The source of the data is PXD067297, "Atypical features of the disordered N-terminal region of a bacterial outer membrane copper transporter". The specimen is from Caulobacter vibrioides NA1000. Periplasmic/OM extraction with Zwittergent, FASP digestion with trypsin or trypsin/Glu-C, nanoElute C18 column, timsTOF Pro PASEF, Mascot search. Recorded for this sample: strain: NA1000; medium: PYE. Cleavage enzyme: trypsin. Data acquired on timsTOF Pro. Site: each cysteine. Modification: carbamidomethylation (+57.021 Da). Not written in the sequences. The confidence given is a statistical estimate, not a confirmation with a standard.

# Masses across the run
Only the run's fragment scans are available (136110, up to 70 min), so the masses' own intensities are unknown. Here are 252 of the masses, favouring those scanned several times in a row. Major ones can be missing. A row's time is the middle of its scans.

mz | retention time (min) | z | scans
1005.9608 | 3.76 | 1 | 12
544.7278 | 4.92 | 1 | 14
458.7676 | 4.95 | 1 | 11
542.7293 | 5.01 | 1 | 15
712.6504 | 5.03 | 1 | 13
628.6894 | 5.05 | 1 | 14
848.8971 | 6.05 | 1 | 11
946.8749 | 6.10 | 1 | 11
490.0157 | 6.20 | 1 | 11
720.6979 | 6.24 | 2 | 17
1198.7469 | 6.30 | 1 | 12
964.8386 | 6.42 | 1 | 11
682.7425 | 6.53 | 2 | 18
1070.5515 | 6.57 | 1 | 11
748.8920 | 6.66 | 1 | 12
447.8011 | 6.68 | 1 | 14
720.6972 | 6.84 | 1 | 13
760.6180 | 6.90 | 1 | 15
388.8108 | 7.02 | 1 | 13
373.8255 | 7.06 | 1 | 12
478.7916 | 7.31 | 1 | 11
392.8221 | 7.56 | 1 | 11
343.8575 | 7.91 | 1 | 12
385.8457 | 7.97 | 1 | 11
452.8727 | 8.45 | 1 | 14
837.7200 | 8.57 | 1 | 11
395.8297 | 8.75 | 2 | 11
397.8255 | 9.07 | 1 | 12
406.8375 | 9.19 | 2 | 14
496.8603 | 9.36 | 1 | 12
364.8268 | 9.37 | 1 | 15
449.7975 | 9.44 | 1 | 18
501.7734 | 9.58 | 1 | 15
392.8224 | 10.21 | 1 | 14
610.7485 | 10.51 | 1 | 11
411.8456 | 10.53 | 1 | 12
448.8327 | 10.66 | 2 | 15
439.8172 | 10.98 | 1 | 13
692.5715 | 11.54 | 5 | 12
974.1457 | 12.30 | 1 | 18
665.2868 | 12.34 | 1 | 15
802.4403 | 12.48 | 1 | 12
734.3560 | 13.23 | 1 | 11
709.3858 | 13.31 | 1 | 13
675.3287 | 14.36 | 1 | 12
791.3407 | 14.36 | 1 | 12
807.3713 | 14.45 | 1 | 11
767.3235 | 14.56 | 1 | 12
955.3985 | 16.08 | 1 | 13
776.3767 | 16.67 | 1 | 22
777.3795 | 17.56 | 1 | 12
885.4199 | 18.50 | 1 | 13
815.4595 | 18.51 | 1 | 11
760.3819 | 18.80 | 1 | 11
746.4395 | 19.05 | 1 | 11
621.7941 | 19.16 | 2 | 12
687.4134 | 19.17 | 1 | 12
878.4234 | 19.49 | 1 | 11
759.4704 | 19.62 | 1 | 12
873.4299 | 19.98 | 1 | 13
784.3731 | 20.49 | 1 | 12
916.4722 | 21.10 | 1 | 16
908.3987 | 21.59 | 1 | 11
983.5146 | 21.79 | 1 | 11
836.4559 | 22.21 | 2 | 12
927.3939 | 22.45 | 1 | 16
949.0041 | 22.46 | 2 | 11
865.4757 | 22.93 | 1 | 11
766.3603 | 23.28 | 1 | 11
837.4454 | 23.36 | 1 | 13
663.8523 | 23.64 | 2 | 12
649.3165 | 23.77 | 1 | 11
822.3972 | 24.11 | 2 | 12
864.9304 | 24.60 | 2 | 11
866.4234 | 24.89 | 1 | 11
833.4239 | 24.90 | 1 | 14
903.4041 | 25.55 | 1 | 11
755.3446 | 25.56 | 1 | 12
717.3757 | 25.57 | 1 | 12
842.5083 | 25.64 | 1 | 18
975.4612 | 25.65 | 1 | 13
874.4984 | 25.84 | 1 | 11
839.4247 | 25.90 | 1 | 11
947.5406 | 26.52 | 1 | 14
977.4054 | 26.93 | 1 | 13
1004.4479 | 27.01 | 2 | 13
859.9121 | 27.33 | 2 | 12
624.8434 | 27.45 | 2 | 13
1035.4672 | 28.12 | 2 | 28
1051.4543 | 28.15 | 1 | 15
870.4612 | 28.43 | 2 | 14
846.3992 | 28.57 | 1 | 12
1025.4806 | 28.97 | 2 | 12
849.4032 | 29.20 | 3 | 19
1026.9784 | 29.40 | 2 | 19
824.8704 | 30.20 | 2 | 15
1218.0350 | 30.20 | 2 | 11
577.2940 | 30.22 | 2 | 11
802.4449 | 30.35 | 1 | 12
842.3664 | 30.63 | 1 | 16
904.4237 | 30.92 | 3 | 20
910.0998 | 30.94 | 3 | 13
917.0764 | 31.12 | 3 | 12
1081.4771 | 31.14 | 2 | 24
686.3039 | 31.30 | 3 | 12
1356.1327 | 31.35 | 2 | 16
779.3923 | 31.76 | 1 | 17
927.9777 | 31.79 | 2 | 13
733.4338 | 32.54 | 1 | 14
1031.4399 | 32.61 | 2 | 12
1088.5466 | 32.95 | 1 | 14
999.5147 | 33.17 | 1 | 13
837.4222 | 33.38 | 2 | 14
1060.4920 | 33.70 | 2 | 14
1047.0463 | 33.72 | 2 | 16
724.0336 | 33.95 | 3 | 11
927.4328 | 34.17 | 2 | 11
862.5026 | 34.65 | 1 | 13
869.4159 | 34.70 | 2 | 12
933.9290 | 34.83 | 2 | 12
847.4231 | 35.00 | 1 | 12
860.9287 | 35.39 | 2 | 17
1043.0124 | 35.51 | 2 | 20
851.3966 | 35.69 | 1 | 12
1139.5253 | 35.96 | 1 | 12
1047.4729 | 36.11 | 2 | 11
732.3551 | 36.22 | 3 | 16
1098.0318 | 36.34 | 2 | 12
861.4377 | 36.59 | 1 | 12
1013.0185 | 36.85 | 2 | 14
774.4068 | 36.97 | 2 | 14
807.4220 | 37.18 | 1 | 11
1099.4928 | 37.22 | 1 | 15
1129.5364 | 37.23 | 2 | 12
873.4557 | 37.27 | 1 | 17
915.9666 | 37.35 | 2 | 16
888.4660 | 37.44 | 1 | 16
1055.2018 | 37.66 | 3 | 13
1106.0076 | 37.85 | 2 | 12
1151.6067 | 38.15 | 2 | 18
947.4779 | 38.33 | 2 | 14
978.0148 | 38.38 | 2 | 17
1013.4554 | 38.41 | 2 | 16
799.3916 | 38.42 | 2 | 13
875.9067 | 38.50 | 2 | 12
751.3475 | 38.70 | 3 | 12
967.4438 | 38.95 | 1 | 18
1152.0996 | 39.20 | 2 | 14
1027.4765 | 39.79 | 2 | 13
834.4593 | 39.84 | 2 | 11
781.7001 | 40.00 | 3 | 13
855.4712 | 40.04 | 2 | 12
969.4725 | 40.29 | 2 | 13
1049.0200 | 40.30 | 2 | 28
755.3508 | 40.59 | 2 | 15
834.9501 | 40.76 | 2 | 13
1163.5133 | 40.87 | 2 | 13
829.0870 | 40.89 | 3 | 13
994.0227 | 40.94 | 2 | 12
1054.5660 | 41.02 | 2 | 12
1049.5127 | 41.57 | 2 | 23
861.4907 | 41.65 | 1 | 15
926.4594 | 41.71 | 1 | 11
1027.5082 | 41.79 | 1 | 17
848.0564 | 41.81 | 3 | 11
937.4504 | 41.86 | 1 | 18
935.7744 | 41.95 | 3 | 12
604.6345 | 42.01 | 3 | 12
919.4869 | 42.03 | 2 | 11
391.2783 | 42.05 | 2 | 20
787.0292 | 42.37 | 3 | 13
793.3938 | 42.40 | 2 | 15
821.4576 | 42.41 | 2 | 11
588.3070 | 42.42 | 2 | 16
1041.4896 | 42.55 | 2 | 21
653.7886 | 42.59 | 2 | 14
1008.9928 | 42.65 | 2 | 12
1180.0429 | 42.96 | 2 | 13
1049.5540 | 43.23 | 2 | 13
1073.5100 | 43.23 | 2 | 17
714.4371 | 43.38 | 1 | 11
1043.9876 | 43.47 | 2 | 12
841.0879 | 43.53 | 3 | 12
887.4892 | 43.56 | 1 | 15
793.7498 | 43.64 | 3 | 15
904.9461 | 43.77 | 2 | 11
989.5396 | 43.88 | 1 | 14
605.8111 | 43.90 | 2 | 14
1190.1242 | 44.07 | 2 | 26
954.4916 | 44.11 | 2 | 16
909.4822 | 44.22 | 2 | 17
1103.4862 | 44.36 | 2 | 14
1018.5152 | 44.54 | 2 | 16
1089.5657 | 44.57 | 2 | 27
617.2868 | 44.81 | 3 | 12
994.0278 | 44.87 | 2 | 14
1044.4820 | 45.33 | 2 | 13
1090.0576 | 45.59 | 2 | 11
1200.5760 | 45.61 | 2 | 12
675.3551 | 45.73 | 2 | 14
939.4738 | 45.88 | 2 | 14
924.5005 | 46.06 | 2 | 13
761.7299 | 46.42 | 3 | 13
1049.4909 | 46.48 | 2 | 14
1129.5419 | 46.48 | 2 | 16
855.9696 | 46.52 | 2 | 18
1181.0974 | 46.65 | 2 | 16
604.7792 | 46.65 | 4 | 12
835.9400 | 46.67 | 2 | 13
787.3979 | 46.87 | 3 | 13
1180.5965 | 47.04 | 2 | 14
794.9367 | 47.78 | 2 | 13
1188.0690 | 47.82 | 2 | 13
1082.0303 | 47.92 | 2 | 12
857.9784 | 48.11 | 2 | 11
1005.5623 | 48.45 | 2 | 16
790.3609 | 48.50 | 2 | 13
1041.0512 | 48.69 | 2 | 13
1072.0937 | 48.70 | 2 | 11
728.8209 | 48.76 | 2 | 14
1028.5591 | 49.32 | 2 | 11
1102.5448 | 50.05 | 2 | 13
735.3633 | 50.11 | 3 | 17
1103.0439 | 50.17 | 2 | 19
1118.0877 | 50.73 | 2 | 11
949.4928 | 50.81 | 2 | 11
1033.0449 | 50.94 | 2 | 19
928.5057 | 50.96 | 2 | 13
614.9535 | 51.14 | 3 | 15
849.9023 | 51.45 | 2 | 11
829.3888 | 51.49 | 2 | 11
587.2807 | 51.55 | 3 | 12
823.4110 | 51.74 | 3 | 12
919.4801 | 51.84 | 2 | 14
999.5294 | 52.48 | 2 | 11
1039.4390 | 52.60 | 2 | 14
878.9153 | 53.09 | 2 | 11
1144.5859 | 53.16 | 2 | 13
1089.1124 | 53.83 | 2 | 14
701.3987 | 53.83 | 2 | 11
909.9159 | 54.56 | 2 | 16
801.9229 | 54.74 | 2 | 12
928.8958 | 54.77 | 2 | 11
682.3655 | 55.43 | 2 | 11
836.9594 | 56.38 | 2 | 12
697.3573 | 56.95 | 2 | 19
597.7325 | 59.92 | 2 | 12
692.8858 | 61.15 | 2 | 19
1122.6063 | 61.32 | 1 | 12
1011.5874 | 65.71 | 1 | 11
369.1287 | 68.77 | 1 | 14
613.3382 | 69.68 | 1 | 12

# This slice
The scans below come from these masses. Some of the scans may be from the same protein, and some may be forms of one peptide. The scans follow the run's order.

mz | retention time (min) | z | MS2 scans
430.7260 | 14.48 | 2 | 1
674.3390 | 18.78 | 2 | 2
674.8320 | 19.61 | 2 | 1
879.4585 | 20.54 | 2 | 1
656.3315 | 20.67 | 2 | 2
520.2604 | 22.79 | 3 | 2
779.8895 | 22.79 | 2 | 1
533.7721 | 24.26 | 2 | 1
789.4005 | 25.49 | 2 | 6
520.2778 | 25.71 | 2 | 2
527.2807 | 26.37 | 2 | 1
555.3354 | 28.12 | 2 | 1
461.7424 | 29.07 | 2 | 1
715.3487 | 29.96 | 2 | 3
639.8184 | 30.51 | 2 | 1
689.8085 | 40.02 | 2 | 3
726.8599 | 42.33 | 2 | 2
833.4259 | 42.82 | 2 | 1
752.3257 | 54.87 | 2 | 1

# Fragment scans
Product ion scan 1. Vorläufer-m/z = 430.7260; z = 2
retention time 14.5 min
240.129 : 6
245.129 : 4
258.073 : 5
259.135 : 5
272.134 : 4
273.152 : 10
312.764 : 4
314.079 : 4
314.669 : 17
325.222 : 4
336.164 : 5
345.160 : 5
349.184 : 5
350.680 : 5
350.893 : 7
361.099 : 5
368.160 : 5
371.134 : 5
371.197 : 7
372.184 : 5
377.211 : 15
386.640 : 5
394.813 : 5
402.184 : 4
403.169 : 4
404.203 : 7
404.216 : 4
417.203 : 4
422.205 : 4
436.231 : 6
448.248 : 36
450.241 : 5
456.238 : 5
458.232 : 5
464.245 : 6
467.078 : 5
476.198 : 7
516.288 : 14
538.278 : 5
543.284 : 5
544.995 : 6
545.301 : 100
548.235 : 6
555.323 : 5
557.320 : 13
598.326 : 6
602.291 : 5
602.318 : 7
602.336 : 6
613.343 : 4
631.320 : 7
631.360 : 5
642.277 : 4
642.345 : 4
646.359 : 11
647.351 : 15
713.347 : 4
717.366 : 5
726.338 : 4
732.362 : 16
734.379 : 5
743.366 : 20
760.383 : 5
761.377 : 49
Possible identities:
1. VDTPATTR - very strong, 99%
From: Two-component response regulator (CCNA_02783, A0A0H3CD37)
Assignments:
545.301	y5
761.377	y7
448.248	y4
743.366	y7-H2O
314.669	y6-H2O++
377.211	y3
646.359	y6
273.152	y5++
259.135	y2-NH3
372.184	y7-H2O++
422.205	p-NH3++

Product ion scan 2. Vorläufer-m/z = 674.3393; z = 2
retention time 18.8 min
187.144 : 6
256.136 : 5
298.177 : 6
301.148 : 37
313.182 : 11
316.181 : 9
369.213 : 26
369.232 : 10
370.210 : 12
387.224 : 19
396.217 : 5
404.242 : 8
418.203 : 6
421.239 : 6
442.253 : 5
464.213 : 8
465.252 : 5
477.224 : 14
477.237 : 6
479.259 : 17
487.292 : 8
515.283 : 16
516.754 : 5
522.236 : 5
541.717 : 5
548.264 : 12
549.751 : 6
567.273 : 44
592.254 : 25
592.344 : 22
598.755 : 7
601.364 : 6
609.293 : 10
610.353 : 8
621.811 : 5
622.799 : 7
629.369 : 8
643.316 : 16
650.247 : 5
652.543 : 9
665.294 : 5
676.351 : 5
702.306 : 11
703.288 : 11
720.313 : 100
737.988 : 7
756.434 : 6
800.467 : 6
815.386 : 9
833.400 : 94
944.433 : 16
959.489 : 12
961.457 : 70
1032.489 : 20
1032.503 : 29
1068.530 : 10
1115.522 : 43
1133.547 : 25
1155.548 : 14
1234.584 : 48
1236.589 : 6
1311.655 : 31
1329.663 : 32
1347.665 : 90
Possible identities:
1. LTTAQIQDSQDK - very strong, 99%
From: Two-component response regulator (CCNA_02783, A0A0H3CD37)
Assignments:
720.313	y6
833.400	y7
1347.665	p
961.457	y8
1234.584	y11
567.273	y10++
1115.522	y10-H2O
301.148	internal-TAQ
369.213	b4-H2O
592.254	y5
1133.547	y10
1032.489	y9
387.224	b4
944.433	y8-NH3
515.283	b5
477.224	y4
370.210	internal-QIQ
703.288	y6-NH3
702.306	y6-H2O
609.293	y11-NH3++
1068.530	b10-H2O
815.386	y7-H2O
316.181	b3
610.353	b6-H2O
756.434	b7
298.177	b3-H2O
187.144	a2
516.754	y9++

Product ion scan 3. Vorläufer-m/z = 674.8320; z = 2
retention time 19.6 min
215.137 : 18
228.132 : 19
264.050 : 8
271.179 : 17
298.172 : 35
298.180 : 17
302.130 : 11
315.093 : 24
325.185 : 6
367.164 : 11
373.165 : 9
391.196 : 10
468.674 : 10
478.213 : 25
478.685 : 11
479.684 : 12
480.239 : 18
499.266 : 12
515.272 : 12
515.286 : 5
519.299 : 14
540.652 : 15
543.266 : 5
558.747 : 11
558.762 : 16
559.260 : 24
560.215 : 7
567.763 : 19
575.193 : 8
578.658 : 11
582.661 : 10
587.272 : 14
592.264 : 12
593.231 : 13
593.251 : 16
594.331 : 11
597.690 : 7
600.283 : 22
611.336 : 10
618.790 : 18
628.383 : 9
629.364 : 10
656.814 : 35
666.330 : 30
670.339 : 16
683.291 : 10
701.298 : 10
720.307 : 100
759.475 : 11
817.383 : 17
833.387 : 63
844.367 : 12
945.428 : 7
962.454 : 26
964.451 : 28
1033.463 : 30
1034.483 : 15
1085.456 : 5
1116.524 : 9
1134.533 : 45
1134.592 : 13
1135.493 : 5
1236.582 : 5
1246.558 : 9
Relative to scan 2, this peptide measures about 0.99 Da heavier. The peaks in common include scan 2's y5, y6 and y7. Shifted by that mass, divided by the ion's charge: that scan's y8 to 962.454, y9 to 1033.463, y10 to 1134.533, y10++ to 567.763.
Possible identities:
1. LTTAQ[Deamidated]IQDSQDK - strong, 90%
2. LTTAQIQDSQ[Deamidated]DK - very weak, 10%
The peaks do not settle the modification site.
From: Two-component response regulator (CCNA_02783, A0A0H3CD37)
Assignments under the best match:
720.307	y6
833.387	y7
1134.533	y10
666.330	p-NH3++
1033.463	y9
962.454	y8
559.260	y10-NH3++
567.763	y10++
215.137	b2
298.180	b3-H2O
558.762	y10-H2O++
592.264	y5
302.130	internal-TAQ[Deamidated]
611.336	b6-H2O
373.165	y3-NH3
1116.524	y10-H2O
945.428	y8-NH3

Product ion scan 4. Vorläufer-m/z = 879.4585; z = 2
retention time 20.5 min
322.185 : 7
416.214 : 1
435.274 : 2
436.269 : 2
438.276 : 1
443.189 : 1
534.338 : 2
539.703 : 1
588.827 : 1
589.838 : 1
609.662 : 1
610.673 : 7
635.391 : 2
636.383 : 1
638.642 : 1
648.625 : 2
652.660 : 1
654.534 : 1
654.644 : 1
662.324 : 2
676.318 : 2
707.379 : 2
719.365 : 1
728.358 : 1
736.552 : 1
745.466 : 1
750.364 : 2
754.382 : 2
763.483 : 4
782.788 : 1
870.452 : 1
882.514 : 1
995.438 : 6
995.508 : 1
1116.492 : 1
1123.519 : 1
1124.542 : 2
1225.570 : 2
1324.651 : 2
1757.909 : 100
Possible identities:
1. LHAIVTKPYGEDSEAK - strong, 90%
From: Two-component response regulator (CCNA_02783, A0A0H3CD37)
Assignments:
1757.909	p
322.185	b3
995.438	y9
763.483	b7
534.338	b5
635.391	b6
754.382	y14++
435.274	b4
662.324	y12++
870.452	p-H2O++
416.214	y4-H2O
1123.519	y10
745.466	b7-H2O

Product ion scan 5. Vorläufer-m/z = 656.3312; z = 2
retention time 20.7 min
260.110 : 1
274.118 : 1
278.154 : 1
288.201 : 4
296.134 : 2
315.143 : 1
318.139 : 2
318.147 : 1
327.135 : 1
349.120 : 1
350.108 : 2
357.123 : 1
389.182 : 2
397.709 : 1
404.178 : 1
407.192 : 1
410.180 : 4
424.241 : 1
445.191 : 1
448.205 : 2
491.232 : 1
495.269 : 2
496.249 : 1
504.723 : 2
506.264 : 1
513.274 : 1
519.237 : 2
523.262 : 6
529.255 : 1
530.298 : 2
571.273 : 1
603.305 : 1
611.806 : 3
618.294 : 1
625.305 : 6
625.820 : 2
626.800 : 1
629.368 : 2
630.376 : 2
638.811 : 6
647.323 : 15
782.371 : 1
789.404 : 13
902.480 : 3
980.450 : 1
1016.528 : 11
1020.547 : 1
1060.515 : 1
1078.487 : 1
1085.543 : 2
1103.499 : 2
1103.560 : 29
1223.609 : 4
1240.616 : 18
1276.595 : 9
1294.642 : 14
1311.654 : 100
Possible identities:
1. AHSNLCVNQIR - very strong, 99%
From: Isovaleryl-CoA dehydrogenase, mitochondrial (CCNA_02254, A0A0H3C9D3)
Assignments:
1311.654	p
1103.560	y9
1240.616	y10
647.323	p-H2O++
789.404	y6
1016.528	y8
523.262	b5
1223.609	y10-NH3
288.201	y2
410.180	b4
611.806	y10-H2O++
902.480	y7
530.298	y4
296.134	b3
629.368	y5
495.269	a5
1085.543	y9-H2O
513.274	y4-NH3
782.371	b7

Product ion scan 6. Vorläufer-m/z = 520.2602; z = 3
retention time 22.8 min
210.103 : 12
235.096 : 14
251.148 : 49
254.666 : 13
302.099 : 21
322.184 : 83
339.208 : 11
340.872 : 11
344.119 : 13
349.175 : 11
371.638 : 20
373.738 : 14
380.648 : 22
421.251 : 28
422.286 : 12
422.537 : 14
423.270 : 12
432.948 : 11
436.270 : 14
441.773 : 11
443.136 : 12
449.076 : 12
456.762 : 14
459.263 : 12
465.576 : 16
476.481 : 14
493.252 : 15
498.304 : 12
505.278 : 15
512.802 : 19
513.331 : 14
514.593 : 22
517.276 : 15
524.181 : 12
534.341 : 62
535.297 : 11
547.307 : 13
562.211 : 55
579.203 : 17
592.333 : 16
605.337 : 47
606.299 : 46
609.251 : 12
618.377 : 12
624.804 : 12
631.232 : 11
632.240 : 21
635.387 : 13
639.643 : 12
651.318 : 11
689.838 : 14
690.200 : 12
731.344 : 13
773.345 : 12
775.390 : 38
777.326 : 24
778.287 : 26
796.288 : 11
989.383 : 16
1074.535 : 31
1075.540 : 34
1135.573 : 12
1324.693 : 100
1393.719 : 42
Compared with scan 4, this peptide measures about 199.14 Da lighter. Shared peaks include that scan's b3, b5 and b6. Moved by the same mass: that scan's y9 to 796.288 (y7 here).
Possible identities:
1. LHAIVTKPYGEDSE - very strong, 99%
From: Two-component response regulator (CCNA_02783, A0A0H3CD37)
Assignments:
1324.693	b12
322.184	b3
534.341	b5
562.211	internal-PYGED
251.148	b2
605.337	b11++
1393.719	b13-H2O
778.287	y7-H2O
514.593	p-NH3+++
302.099	internal-GED
373.738	b7-NH3++
235.096	y2
635.387	b6
796.288	y7

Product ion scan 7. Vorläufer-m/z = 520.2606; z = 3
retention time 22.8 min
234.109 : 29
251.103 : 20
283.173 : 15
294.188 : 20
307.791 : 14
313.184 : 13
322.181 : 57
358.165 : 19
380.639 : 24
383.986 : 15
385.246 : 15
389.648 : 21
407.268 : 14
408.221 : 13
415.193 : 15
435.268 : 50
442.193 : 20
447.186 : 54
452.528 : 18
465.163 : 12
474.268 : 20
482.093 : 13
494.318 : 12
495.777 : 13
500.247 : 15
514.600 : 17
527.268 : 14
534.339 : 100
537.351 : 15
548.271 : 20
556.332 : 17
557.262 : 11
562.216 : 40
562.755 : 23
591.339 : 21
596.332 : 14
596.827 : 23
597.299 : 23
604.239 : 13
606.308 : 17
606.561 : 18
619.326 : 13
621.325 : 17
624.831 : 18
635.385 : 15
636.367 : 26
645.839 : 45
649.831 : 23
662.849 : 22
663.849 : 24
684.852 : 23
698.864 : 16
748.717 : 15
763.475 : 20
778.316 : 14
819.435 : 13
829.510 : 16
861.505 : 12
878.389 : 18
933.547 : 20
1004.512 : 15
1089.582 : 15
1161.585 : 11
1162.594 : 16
Same precursor as scan 6 and at about the same time. Shared peaks include scan 6's b3, b5 and b6.
Possible identities:
1. LHAIVTKPYGEDSE - moderate, 65%
From: Two-component response regulator (CCNA_02783, A0A0H3CD37), if the peptide is right
Assignments:
534.339	b5
322.181	b3
447.186	internal-PYGE
435.268	b4
596.827	b11-NH3++
562.755	y10++
662.849	b12++
763.475	b7
294.188	a3
635.385	b6
596.332	b11-H2O++

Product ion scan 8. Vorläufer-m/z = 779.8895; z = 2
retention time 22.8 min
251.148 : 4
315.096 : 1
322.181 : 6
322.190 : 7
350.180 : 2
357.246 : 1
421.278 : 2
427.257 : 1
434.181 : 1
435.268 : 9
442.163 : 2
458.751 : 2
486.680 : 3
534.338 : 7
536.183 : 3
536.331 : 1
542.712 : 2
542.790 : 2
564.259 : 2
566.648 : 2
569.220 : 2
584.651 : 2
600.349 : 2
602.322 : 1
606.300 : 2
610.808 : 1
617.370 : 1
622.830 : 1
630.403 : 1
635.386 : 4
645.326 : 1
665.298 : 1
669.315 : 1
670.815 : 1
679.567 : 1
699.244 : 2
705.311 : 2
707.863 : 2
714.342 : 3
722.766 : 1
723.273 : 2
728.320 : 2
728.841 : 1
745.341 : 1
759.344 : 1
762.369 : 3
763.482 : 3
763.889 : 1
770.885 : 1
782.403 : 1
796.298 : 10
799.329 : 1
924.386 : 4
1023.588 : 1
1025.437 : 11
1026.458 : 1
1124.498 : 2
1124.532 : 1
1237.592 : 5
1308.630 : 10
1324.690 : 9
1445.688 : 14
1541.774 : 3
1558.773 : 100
The same neutral mass as scan 6, in a different charge state and at about the same time. Recurring here: scan 6's b2, b3, b5, b6, b12 and y7.
Possible identities:
1. LHAIVTKPYGEDSE - very strong, 99%
From: Two-component response regulator (CCNA_02783, A0A0H3CD37)
Assignments:
1558.773	p
1445.688	y13
1025.437	y9
1308.630	y12
796.298	y7
1324.690	b12
435.268	b4
534.338	b5
322.190	b3
1237.592	y11
635.386	b6
251.148	b2
924.386	y8
763.482	b7
714.342	y13-H2O++
536.183	y5
1124.498	y10
699.244	y6
617.370	b6-H2O
770.885	p-H2O++
1023.588	b9

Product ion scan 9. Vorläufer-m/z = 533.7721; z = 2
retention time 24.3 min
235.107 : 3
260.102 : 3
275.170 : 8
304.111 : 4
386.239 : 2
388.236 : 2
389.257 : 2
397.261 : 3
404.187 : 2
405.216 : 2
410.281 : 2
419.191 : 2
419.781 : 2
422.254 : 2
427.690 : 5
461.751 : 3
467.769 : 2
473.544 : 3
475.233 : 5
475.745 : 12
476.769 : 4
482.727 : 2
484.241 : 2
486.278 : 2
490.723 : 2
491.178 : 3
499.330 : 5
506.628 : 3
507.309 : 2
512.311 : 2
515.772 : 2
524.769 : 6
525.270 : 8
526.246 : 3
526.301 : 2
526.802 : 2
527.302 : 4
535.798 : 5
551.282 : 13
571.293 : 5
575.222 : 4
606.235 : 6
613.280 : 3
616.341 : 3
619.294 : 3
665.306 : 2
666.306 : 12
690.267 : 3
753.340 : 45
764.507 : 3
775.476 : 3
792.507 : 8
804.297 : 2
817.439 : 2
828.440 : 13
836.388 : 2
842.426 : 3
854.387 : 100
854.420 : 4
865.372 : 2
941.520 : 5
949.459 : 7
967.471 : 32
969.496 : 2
Possible identities:
1. VLTSDFEGAK - very strong, 99%
From: Two-component response regulator (CCNA_02783, A0A0H3CD37)
Assignments:
854.387	y8
753.340	y7
967.471	y9
551.282	y5
666.306	y6
275.170	y3
525.270	p-H2O++ M+1
949.459	y9-H2O
524.769	p-H2O++
475.233	y9-H2O++
427.690	y8++
304.111	internal-TSD
419.191	y8-NH3++
484.241	y9++
836.388	y8-H2O

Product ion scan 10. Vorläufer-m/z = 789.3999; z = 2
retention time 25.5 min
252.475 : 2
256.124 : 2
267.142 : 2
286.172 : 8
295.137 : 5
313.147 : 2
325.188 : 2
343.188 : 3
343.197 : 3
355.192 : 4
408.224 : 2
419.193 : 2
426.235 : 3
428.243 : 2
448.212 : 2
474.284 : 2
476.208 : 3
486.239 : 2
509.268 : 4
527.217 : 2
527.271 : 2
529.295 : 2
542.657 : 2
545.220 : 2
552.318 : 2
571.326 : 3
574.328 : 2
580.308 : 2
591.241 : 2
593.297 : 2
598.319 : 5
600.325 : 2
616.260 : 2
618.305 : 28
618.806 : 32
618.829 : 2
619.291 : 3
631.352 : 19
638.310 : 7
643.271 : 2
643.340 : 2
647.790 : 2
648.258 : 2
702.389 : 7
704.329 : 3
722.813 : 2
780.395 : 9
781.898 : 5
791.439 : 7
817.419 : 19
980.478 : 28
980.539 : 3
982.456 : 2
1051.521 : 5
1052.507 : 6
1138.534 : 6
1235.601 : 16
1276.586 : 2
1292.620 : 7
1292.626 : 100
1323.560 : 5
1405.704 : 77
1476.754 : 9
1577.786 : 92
Possible identities:
1. TAIGPSAYDAGTQAVR - very strong, 99%
From: Two-component response regulator (CCNA_02783, A0A0H3CD37)
Assignments:
1292.626	y13
1577.786	p
1405.704	y14
618.806	y12++ M+1
980.478	y9
618.305	y12++
631.352	y6
817.419	y8
1235.601	y12
780.395	p-H2O++
1476.754	y15
702.389	y7
1051.521	y10
598.319	b7
509.268	b6-H2O
343.197	b4
580.308	b7-H2O
419.193	internal-PSAY
325.188	b4-H2O
574.328	y5

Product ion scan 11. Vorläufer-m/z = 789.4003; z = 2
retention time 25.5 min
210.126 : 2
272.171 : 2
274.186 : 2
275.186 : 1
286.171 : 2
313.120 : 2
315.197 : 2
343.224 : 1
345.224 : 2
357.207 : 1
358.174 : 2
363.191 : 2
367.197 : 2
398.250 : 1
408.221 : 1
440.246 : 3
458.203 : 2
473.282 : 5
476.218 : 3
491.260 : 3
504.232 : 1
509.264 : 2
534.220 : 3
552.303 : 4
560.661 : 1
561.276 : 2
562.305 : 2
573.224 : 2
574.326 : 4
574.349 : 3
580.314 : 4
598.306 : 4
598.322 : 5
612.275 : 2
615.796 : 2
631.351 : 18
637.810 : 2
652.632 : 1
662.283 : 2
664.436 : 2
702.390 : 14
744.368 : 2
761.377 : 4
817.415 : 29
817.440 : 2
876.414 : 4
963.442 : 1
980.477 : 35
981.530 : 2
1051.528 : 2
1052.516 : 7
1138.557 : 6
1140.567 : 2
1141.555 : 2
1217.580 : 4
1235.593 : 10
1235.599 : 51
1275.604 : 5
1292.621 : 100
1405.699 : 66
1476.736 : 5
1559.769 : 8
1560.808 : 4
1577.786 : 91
Same precursor as scan 10 and at about the same time. Recurring here: scan 10's y7, y8, y9, y10, y12, y13, y14 and y15.
Possible identities:
1. TAIGPSAYDAGTQAVR - very strong, 99%
From: Two-component response regulator (CCNA_02783, A0A0H3CD37)
Assignments:
1292.621	y13
1577.786	p
1405.699	y14
1235.599	y12
980.477	y9
817.415	y8
631.351	y6
702.390	y7
1138.557	y11
1476.736	y15
1275.604	y13-NH3
473.282	y4
598.322	b7
574.326	y5
580.314	b7-H2O
1217.580	y12-H2O
761.377	b8
876.414	b9
440.246	b5
534.220	internal-PSAYD
509.264	b6-H2O
345.224	y3
637.810	y13-H2O++
1051.528	y10
286.171	b3
274.186	y2
358.174	internal-AGTQ
963.442	y9-NH3

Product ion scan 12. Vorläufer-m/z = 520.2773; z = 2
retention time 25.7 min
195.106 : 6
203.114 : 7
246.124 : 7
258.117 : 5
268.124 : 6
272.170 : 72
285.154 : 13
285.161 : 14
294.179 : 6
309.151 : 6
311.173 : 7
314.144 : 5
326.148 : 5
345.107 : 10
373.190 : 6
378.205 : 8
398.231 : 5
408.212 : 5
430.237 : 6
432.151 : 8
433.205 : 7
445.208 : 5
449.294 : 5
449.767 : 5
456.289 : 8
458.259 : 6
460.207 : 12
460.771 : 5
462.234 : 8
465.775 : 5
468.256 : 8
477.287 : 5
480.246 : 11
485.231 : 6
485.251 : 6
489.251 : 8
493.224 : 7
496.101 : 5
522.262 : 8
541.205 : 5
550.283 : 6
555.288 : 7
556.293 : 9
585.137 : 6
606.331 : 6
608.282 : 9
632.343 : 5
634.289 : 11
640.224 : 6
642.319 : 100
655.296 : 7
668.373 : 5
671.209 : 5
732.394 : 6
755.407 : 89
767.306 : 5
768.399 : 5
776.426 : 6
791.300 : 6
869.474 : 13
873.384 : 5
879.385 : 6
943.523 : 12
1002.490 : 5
Possible identities:
1. NGLISAPDPR - strong, 90%
From: Glycosyltransferase (CCNA_01065, A0A0H3C5G2)
Assignments:
642.319	y6
755.407	y7
272.170	y2
285.154	b3
378.205	y7++
555.288	y5
768.399	b8

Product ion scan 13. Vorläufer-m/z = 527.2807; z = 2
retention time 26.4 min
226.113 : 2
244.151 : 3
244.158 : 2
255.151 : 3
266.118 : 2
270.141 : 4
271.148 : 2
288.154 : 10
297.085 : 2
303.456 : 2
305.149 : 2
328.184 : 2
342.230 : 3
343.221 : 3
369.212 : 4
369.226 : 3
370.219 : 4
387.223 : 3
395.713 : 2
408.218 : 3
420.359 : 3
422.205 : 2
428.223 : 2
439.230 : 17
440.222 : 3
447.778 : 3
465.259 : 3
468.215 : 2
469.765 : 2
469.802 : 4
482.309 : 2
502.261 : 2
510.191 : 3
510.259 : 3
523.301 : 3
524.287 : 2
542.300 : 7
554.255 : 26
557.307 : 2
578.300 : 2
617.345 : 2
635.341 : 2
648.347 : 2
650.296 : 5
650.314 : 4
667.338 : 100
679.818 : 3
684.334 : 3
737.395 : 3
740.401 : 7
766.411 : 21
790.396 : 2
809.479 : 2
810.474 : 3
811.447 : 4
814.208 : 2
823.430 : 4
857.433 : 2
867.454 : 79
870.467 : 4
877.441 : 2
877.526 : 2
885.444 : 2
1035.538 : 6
Possible identities:
1. SVTVIDYTR - very strong, 99%
From: Two-component response regulator (CCNA_02783, A0A0H3CD37)
Assignments:
667.338	y5
867.454	y7
554.255	y4
766.411	y6
439.230	y3
288.154	b3
270.141	b3-H2O
369.212	b4-H2O
650.314	y5-NH3
387.223	b4
328.184	internal-VID
422.205	y3-NH3

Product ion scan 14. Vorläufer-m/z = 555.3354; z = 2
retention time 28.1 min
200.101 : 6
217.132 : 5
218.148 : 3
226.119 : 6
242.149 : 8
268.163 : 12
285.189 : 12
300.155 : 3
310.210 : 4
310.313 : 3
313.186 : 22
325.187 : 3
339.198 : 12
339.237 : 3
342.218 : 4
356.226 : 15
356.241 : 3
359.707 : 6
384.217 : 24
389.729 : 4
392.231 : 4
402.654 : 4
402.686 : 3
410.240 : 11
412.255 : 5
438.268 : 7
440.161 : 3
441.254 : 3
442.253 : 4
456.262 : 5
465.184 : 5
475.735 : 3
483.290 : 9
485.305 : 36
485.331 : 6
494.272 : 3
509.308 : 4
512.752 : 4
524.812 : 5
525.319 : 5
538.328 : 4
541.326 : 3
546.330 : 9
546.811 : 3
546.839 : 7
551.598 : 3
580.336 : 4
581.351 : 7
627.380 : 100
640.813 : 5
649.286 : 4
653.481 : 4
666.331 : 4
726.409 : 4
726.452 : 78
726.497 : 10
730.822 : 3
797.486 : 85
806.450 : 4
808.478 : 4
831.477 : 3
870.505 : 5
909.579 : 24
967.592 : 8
Possible identities:
1. AAGLAVAAPAVAK - very strong, 99%
From: Two-component response regulator (CCNA_02783, A0A0H3CD37)
Assignments:
627.380	y7
797.486	y9
726.452	y8
485.305	y5
384.217	b5
313.186	b4
356.226	a5
285.189	a4
268.163	internal-PAV
483.290	b6
546.330	p-H2O++
967.592	y11
242.149	internal-AGL
200.101	b3
218.148	y2

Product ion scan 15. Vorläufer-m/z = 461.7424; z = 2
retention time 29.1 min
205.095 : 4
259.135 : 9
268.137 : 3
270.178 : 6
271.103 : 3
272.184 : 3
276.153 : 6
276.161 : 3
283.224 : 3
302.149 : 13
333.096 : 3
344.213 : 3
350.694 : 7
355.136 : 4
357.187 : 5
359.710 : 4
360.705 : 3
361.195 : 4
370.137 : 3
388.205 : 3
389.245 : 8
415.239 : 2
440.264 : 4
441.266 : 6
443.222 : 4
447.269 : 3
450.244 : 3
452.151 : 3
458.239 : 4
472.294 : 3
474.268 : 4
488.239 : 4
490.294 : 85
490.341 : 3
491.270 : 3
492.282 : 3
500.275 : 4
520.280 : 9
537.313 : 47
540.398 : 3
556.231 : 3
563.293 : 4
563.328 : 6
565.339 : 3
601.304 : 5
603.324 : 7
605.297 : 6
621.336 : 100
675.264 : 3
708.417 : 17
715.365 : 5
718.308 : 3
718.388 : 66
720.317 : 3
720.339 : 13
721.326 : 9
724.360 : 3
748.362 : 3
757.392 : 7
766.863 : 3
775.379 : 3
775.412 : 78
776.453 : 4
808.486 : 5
Possible identities:
1. FGPMTITR - very strong, 99%
From: Two-component response regulator (CCNA_02783, A0A0H3CD37)
Assignments:
621.336	y5
490.294	y4
775.412	y7
718.388	y6
302.149	b3
259.135	y2-NH3
389.245	y3
603.324	y5-H2O
350.694	y6-H2O++
757.392	y7-H2O
205.095	b2
388.205	y7++
472.294	y4-H2O
748.362	b7
276.161	y2

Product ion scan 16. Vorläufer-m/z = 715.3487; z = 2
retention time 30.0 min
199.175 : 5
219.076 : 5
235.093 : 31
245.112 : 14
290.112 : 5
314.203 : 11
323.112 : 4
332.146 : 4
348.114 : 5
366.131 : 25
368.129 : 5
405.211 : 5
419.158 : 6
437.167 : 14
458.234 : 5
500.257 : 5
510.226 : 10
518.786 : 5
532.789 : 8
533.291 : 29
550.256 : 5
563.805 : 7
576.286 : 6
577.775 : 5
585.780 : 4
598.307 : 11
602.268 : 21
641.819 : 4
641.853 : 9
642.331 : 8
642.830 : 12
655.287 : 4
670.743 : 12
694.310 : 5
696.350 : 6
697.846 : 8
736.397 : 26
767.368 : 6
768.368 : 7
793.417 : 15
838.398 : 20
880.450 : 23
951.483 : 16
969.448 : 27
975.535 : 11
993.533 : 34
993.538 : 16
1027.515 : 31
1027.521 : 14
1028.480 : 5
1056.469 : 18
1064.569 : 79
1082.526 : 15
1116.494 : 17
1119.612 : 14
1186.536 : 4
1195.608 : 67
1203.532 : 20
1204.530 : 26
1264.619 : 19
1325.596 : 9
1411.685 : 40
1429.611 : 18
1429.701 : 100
Possible identities:
1. LISGEHVGSLAMSE - very strong, 99%
From: Isovaleryl-CoA dehydrogenase, mitochondrial (CCNA_02254, A0A0H3C9D3)
Assignments:
1429.701	p
1064.569	b11
1195.608	b12
235.093	y2
1204.530	y12 M+1
736.397	b7
366.131	y3
880.450	b9
602.268	y12++
1203.532	y12
1264.619	b13-H2O
1116.494	y11
993.538	b10
793.417	b8
437.167	y4
975.535	b10-H2O
314.203	b3
598.307	b12++
532.789	b11++
419.158	y4-H2O
694.310	y7
550.256	y5
641.819	b13++

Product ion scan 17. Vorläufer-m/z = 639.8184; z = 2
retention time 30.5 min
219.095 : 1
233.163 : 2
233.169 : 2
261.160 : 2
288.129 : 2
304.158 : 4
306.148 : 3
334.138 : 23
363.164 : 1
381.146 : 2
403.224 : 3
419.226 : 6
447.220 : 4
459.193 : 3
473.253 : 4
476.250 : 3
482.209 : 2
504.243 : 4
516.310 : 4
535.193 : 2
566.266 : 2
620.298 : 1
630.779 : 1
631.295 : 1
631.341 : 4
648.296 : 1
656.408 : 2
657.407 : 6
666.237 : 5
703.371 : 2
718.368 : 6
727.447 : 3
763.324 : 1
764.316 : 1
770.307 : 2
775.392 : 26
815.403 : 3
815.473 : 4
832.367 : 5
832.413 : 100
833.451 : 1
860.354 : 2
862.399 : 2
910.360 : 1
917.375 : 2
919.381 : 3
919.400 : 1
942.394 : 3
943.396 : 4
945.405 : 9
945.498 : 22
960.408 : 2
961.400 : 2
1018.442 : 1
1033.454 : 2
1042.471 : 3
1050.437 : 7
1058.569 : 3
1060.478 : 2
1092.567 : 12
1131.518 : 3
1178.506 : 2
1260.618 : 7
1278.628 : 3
Possible identities:
1. DFALGETADAIR - strong, 90%
From: Isovaleryl-CoA dehydrogenase, mitochondrial (CCNA_02254, A0A0H3C9D3)
Assignments:
832.413	y8
775.392	y7
334.138	b3
945.498	y9
419.226	a4
473.253	y9++
504.243	b5
447.220	b4
1278.628	p
476.250	a5

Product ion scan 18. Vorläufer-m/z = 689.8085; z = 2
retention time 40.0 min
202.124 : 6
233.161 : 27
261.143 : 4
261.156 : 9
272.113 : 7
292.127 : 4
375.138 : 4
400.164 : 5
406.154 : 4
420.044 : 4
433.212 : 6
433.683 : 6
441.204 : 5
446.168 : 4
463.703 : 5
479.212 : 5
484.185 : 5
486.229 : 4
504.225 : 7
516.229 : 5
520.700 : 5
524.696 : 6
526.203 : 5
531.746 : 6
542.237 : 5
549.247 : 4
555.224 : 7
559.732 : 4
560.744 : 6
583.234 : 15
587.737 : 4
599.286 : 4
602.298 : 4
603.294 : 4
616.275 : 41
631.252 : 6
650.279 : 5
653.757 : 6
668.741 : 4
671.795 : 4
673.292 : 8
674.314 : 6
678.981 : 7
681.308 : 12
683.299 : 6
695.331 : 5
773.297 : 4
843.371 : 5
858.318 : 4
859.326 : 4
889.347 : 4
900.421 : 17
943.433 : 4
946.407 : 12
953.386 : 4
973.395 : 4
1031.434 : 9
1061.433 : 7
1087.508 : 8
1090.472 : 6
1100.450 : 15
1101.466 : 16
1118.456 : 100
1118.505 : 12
Possible identities:
1. FIGDCLHGMSLE - very strong, 99%
From: Two-component response regulator (CCNA_02783, A0A0H3CD37)
Assignments:
1118.456	b10
616.275	b11++
233.161	a2
1100.450	b10-H2O
681.308	p-NH3++
946.407	y8
261.156	b2
1031.434	b9
673.292	y6
1061.433	y9
1090.472	a10
433.212	b4
843.371	b7
516.229	b9++
526.203	internal-DCLH
479.212	y4
446.168	internal-IGDC
559.732	b10++
261.143	y2

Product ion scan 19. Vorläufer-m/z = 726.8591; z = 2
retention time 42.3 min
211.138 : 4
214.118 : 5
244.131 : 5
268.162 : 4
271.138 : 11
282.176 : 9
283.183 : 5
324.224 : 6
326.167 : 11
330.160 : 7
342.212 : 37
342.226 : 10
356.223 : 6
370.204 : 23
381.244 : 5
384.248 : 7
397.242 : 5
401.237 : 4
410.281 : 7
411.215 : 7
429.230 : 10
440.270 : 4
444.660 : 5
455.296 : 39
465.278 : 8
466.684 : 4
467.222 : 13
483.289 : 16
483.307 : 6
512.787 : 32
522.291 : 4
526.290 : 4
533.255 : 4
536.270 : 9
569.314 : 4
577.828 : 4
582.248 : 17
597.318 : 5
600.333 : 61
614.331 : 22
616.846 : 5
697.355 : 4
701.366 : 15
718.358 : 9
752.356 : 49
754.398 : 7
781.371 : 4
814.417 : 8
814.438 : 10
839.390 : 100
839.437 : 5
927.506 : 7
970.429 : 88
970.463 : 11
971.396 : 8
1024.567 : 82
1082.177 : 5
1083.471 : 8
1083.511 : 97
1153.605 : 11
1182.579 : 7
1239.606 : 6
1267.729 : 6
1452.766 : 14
Possible identities:
1. GGVGVLMSGLDYER - very strong, 99%
From: Isovaleryl-CoA dehydrogenase, mitochondrial (CCNA_02254, A0A0H3C9D3)
Assignments:
839.390	y7
1083.511	y9
970.429	y8
752.356	y6
455.296	a6
342.212	a5
370.204	b5
614.331	b7
582.248	y4
483.289	b6
701.366	b8
467.222	y3
271.138	b4
718.358	p-NH3++
465.278	b6-H2O
1182.579	y10
1239.606	y11
214.118	b3
533.255	y9-H2O++

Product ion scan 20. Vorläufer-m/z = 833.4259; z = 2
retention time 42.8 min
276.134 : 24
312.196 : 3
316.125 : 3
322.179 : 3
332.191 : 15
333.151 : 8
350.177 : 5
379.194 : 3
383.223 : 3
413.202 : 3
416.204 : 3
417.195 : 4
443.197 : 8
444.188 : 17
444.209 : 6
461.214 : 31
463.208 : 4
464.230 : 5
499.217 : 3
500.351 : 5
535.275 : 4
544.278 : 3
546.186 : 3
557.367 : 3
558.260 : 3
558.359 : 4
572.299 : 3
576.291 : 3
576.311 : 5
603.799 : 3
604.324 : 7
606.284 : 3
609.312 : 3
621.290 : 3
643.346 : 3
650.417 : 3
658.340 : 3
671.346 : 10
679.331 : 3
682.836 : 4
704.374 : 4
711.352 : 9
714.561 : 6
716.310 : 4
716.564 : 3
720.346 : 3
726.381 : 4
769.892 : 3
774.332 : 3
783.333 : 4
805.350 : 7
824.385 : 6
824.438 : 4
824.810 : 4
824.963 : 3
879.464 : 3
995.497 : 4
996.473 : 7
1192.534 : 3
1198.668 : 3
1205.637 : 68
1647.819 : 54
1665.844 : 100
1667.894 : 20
Possible identities:
1. QFGQPIGSFQLMQGK - very strong, 99%
From: Isovaleryl-CoA dehydrogenase, mitochondrial (CCNA_02254, A0A0H3C9D3)
Assignments:
1665.844	p
1205.637	y11
461.214	b4
276.134	b2
444.188	b4-NH3
332.191	y3
671.346	b6
711.352	b7-NH3
443.197	b4-H2O
333.151	b3
576.311	y5
995.497	y9
704.374	y6
558.260	b5
316.125	b3-NH3
658.340	y12-H2O++

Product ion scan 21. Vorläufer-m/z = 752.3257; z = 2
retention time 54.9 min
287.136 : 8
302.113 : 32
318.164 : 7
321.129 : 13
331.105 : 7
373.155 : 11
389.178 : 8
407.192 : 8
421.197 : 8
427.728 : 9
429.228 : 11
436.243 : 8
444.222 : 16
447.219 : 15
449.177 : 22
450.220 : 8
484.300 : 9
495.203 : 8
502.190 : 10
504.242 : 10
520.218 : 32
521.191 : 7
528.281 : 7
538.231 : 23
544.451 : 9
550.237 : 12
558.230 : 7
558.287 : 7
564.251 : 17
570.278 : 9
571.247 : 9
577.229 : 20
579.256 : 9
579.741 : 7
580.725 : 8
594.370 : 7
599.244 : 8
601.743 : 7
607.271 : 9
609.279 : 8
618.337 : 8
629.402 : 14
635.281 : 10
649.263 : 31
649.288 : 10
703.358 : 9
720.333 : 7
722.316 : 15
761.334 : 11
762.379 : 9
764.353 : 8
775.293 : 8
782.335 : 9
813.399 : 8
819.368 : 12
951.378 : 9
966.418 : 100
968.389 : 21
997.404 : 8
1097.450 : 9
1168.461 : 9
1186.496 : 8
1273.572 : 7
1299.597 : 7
Possible identities:
1. SMTFAPSMDFALGE - strong, 90%
From: Isovaleryl-CoA dehydrogenase, mitochondrial (CCNA_02254, A0A0H3C9D3)
Assignments:
966.418	y9
302.113	b3-H2O
520.218	b5-H2O
649.263	internal-PSMDFA
538.231	b5
968.389	b9
447.219	internal-DFAL
722.316	b7
635.281	b6
1097.450	b10-H2O
1168.461	b11-H2O
782.335	y7
1186.496	b11
318.164	y3

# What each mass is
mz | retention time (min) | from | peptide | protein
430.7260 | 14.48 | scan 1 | VDTPATTR | Two-component response regulator (A0A0H3CD37)
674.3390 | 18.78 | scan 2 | LTTAQIQDSQDK | Two-component response regulator (A0A0H3CD37)
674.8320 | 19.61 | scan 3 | LTTAQ[Deamidated]IQDSQDK (site uncertain) | Two-component response regulator (A0A0H3CD37)
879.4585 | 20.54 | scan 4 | LHAIVTKPYGEDSEAK | Two-component response regulator (A0A0H3CD37)
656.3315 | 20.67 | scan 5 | AHSNLCVNQIR | Isovaleryl-CoA dehydrogenase, mitochondrial (A0A0H3C9D3)
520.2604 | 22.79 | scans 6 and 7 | LHAIVTKPYGEDSE | Two-component response regulator (A0A0H3CD37)
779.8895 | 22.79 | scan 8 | LHAIVTKPYGEDSE | Two-component response regulator (A0A0H3CD37)
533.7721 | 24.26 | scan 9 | VLTSDFEGAK | Two-component response regulator (A0A0H3CD37)
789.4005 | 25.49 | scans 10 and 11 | TAIGPSAYDAGTQAVR | Two-component response regulator (A0A0H3CD37)
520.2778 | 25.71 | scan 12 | NGLISAPDPR | Glycosyltransferase (A0A0H3C5G2)
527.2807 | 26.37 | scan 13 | SVTVIDYTR | Two-component response regulator (A0A0H3CD37)
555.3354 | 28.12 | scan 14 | AAGLAVAAPAVAK | Two-component response regulator (A0A0H3CD37)
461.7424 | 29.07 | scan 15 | FGPMTITR | Two-component response regulator (A0A0H3CD37)
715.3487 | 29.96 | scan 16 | LISGEHVGSLAMSE | Isovaleryl-CoA dehydrogenase, mitochondrial (A0A0H3C9D3)
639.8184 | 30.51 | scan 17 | DFALGETADAIR | Isovaleryl-CoA dehydrogenase, mitochondrial (A0A0H3C9D3)
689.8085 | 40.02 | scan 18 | FIGDCLHGMSLE | Two-component response regulator (A0A0H3CD37)
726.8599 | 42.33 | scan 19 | GGVGVLMSGLDYER | Isovaleryl-CoA dehydrogenase, mitochondrial (A0A0H3C9D3)
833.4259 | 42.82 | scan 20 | QFGQPIGSFQLMQGK | Isovaleryl-CoA dehydrogenase, mitochondrial (A0A0H3C9D3)
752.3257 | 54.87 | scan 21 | SMTFAPSMDFALGE | Isovaleryl-CoA dehydrogenase, mitochondrial (A0A0H3C9D3)

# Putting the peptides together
- Scans 1, 2, 3, 4, 6, 8, 9, 10, 11, 13, 14, 15 and 18: 10 peptides of Two-component response regulator (CCNA_02783, A0A0H3CD37). These scans cover residues 23-31, 106-121, 211-230, 322-331, 334-345, 396-403, 434-449 and 483-495 of its 508 residues. Scan 7 may belong here too.
- Scans 5, 16, 17, 19, 20 and 21: 6 peptides of Isovaleryl-CoA dehydrogenase, mitochondrial (CCNA_02254, A0A0H3C9D3). These scans cover residues 2-21, 97-107, 122-135, 236-249 and 276-290 of its 386 residues.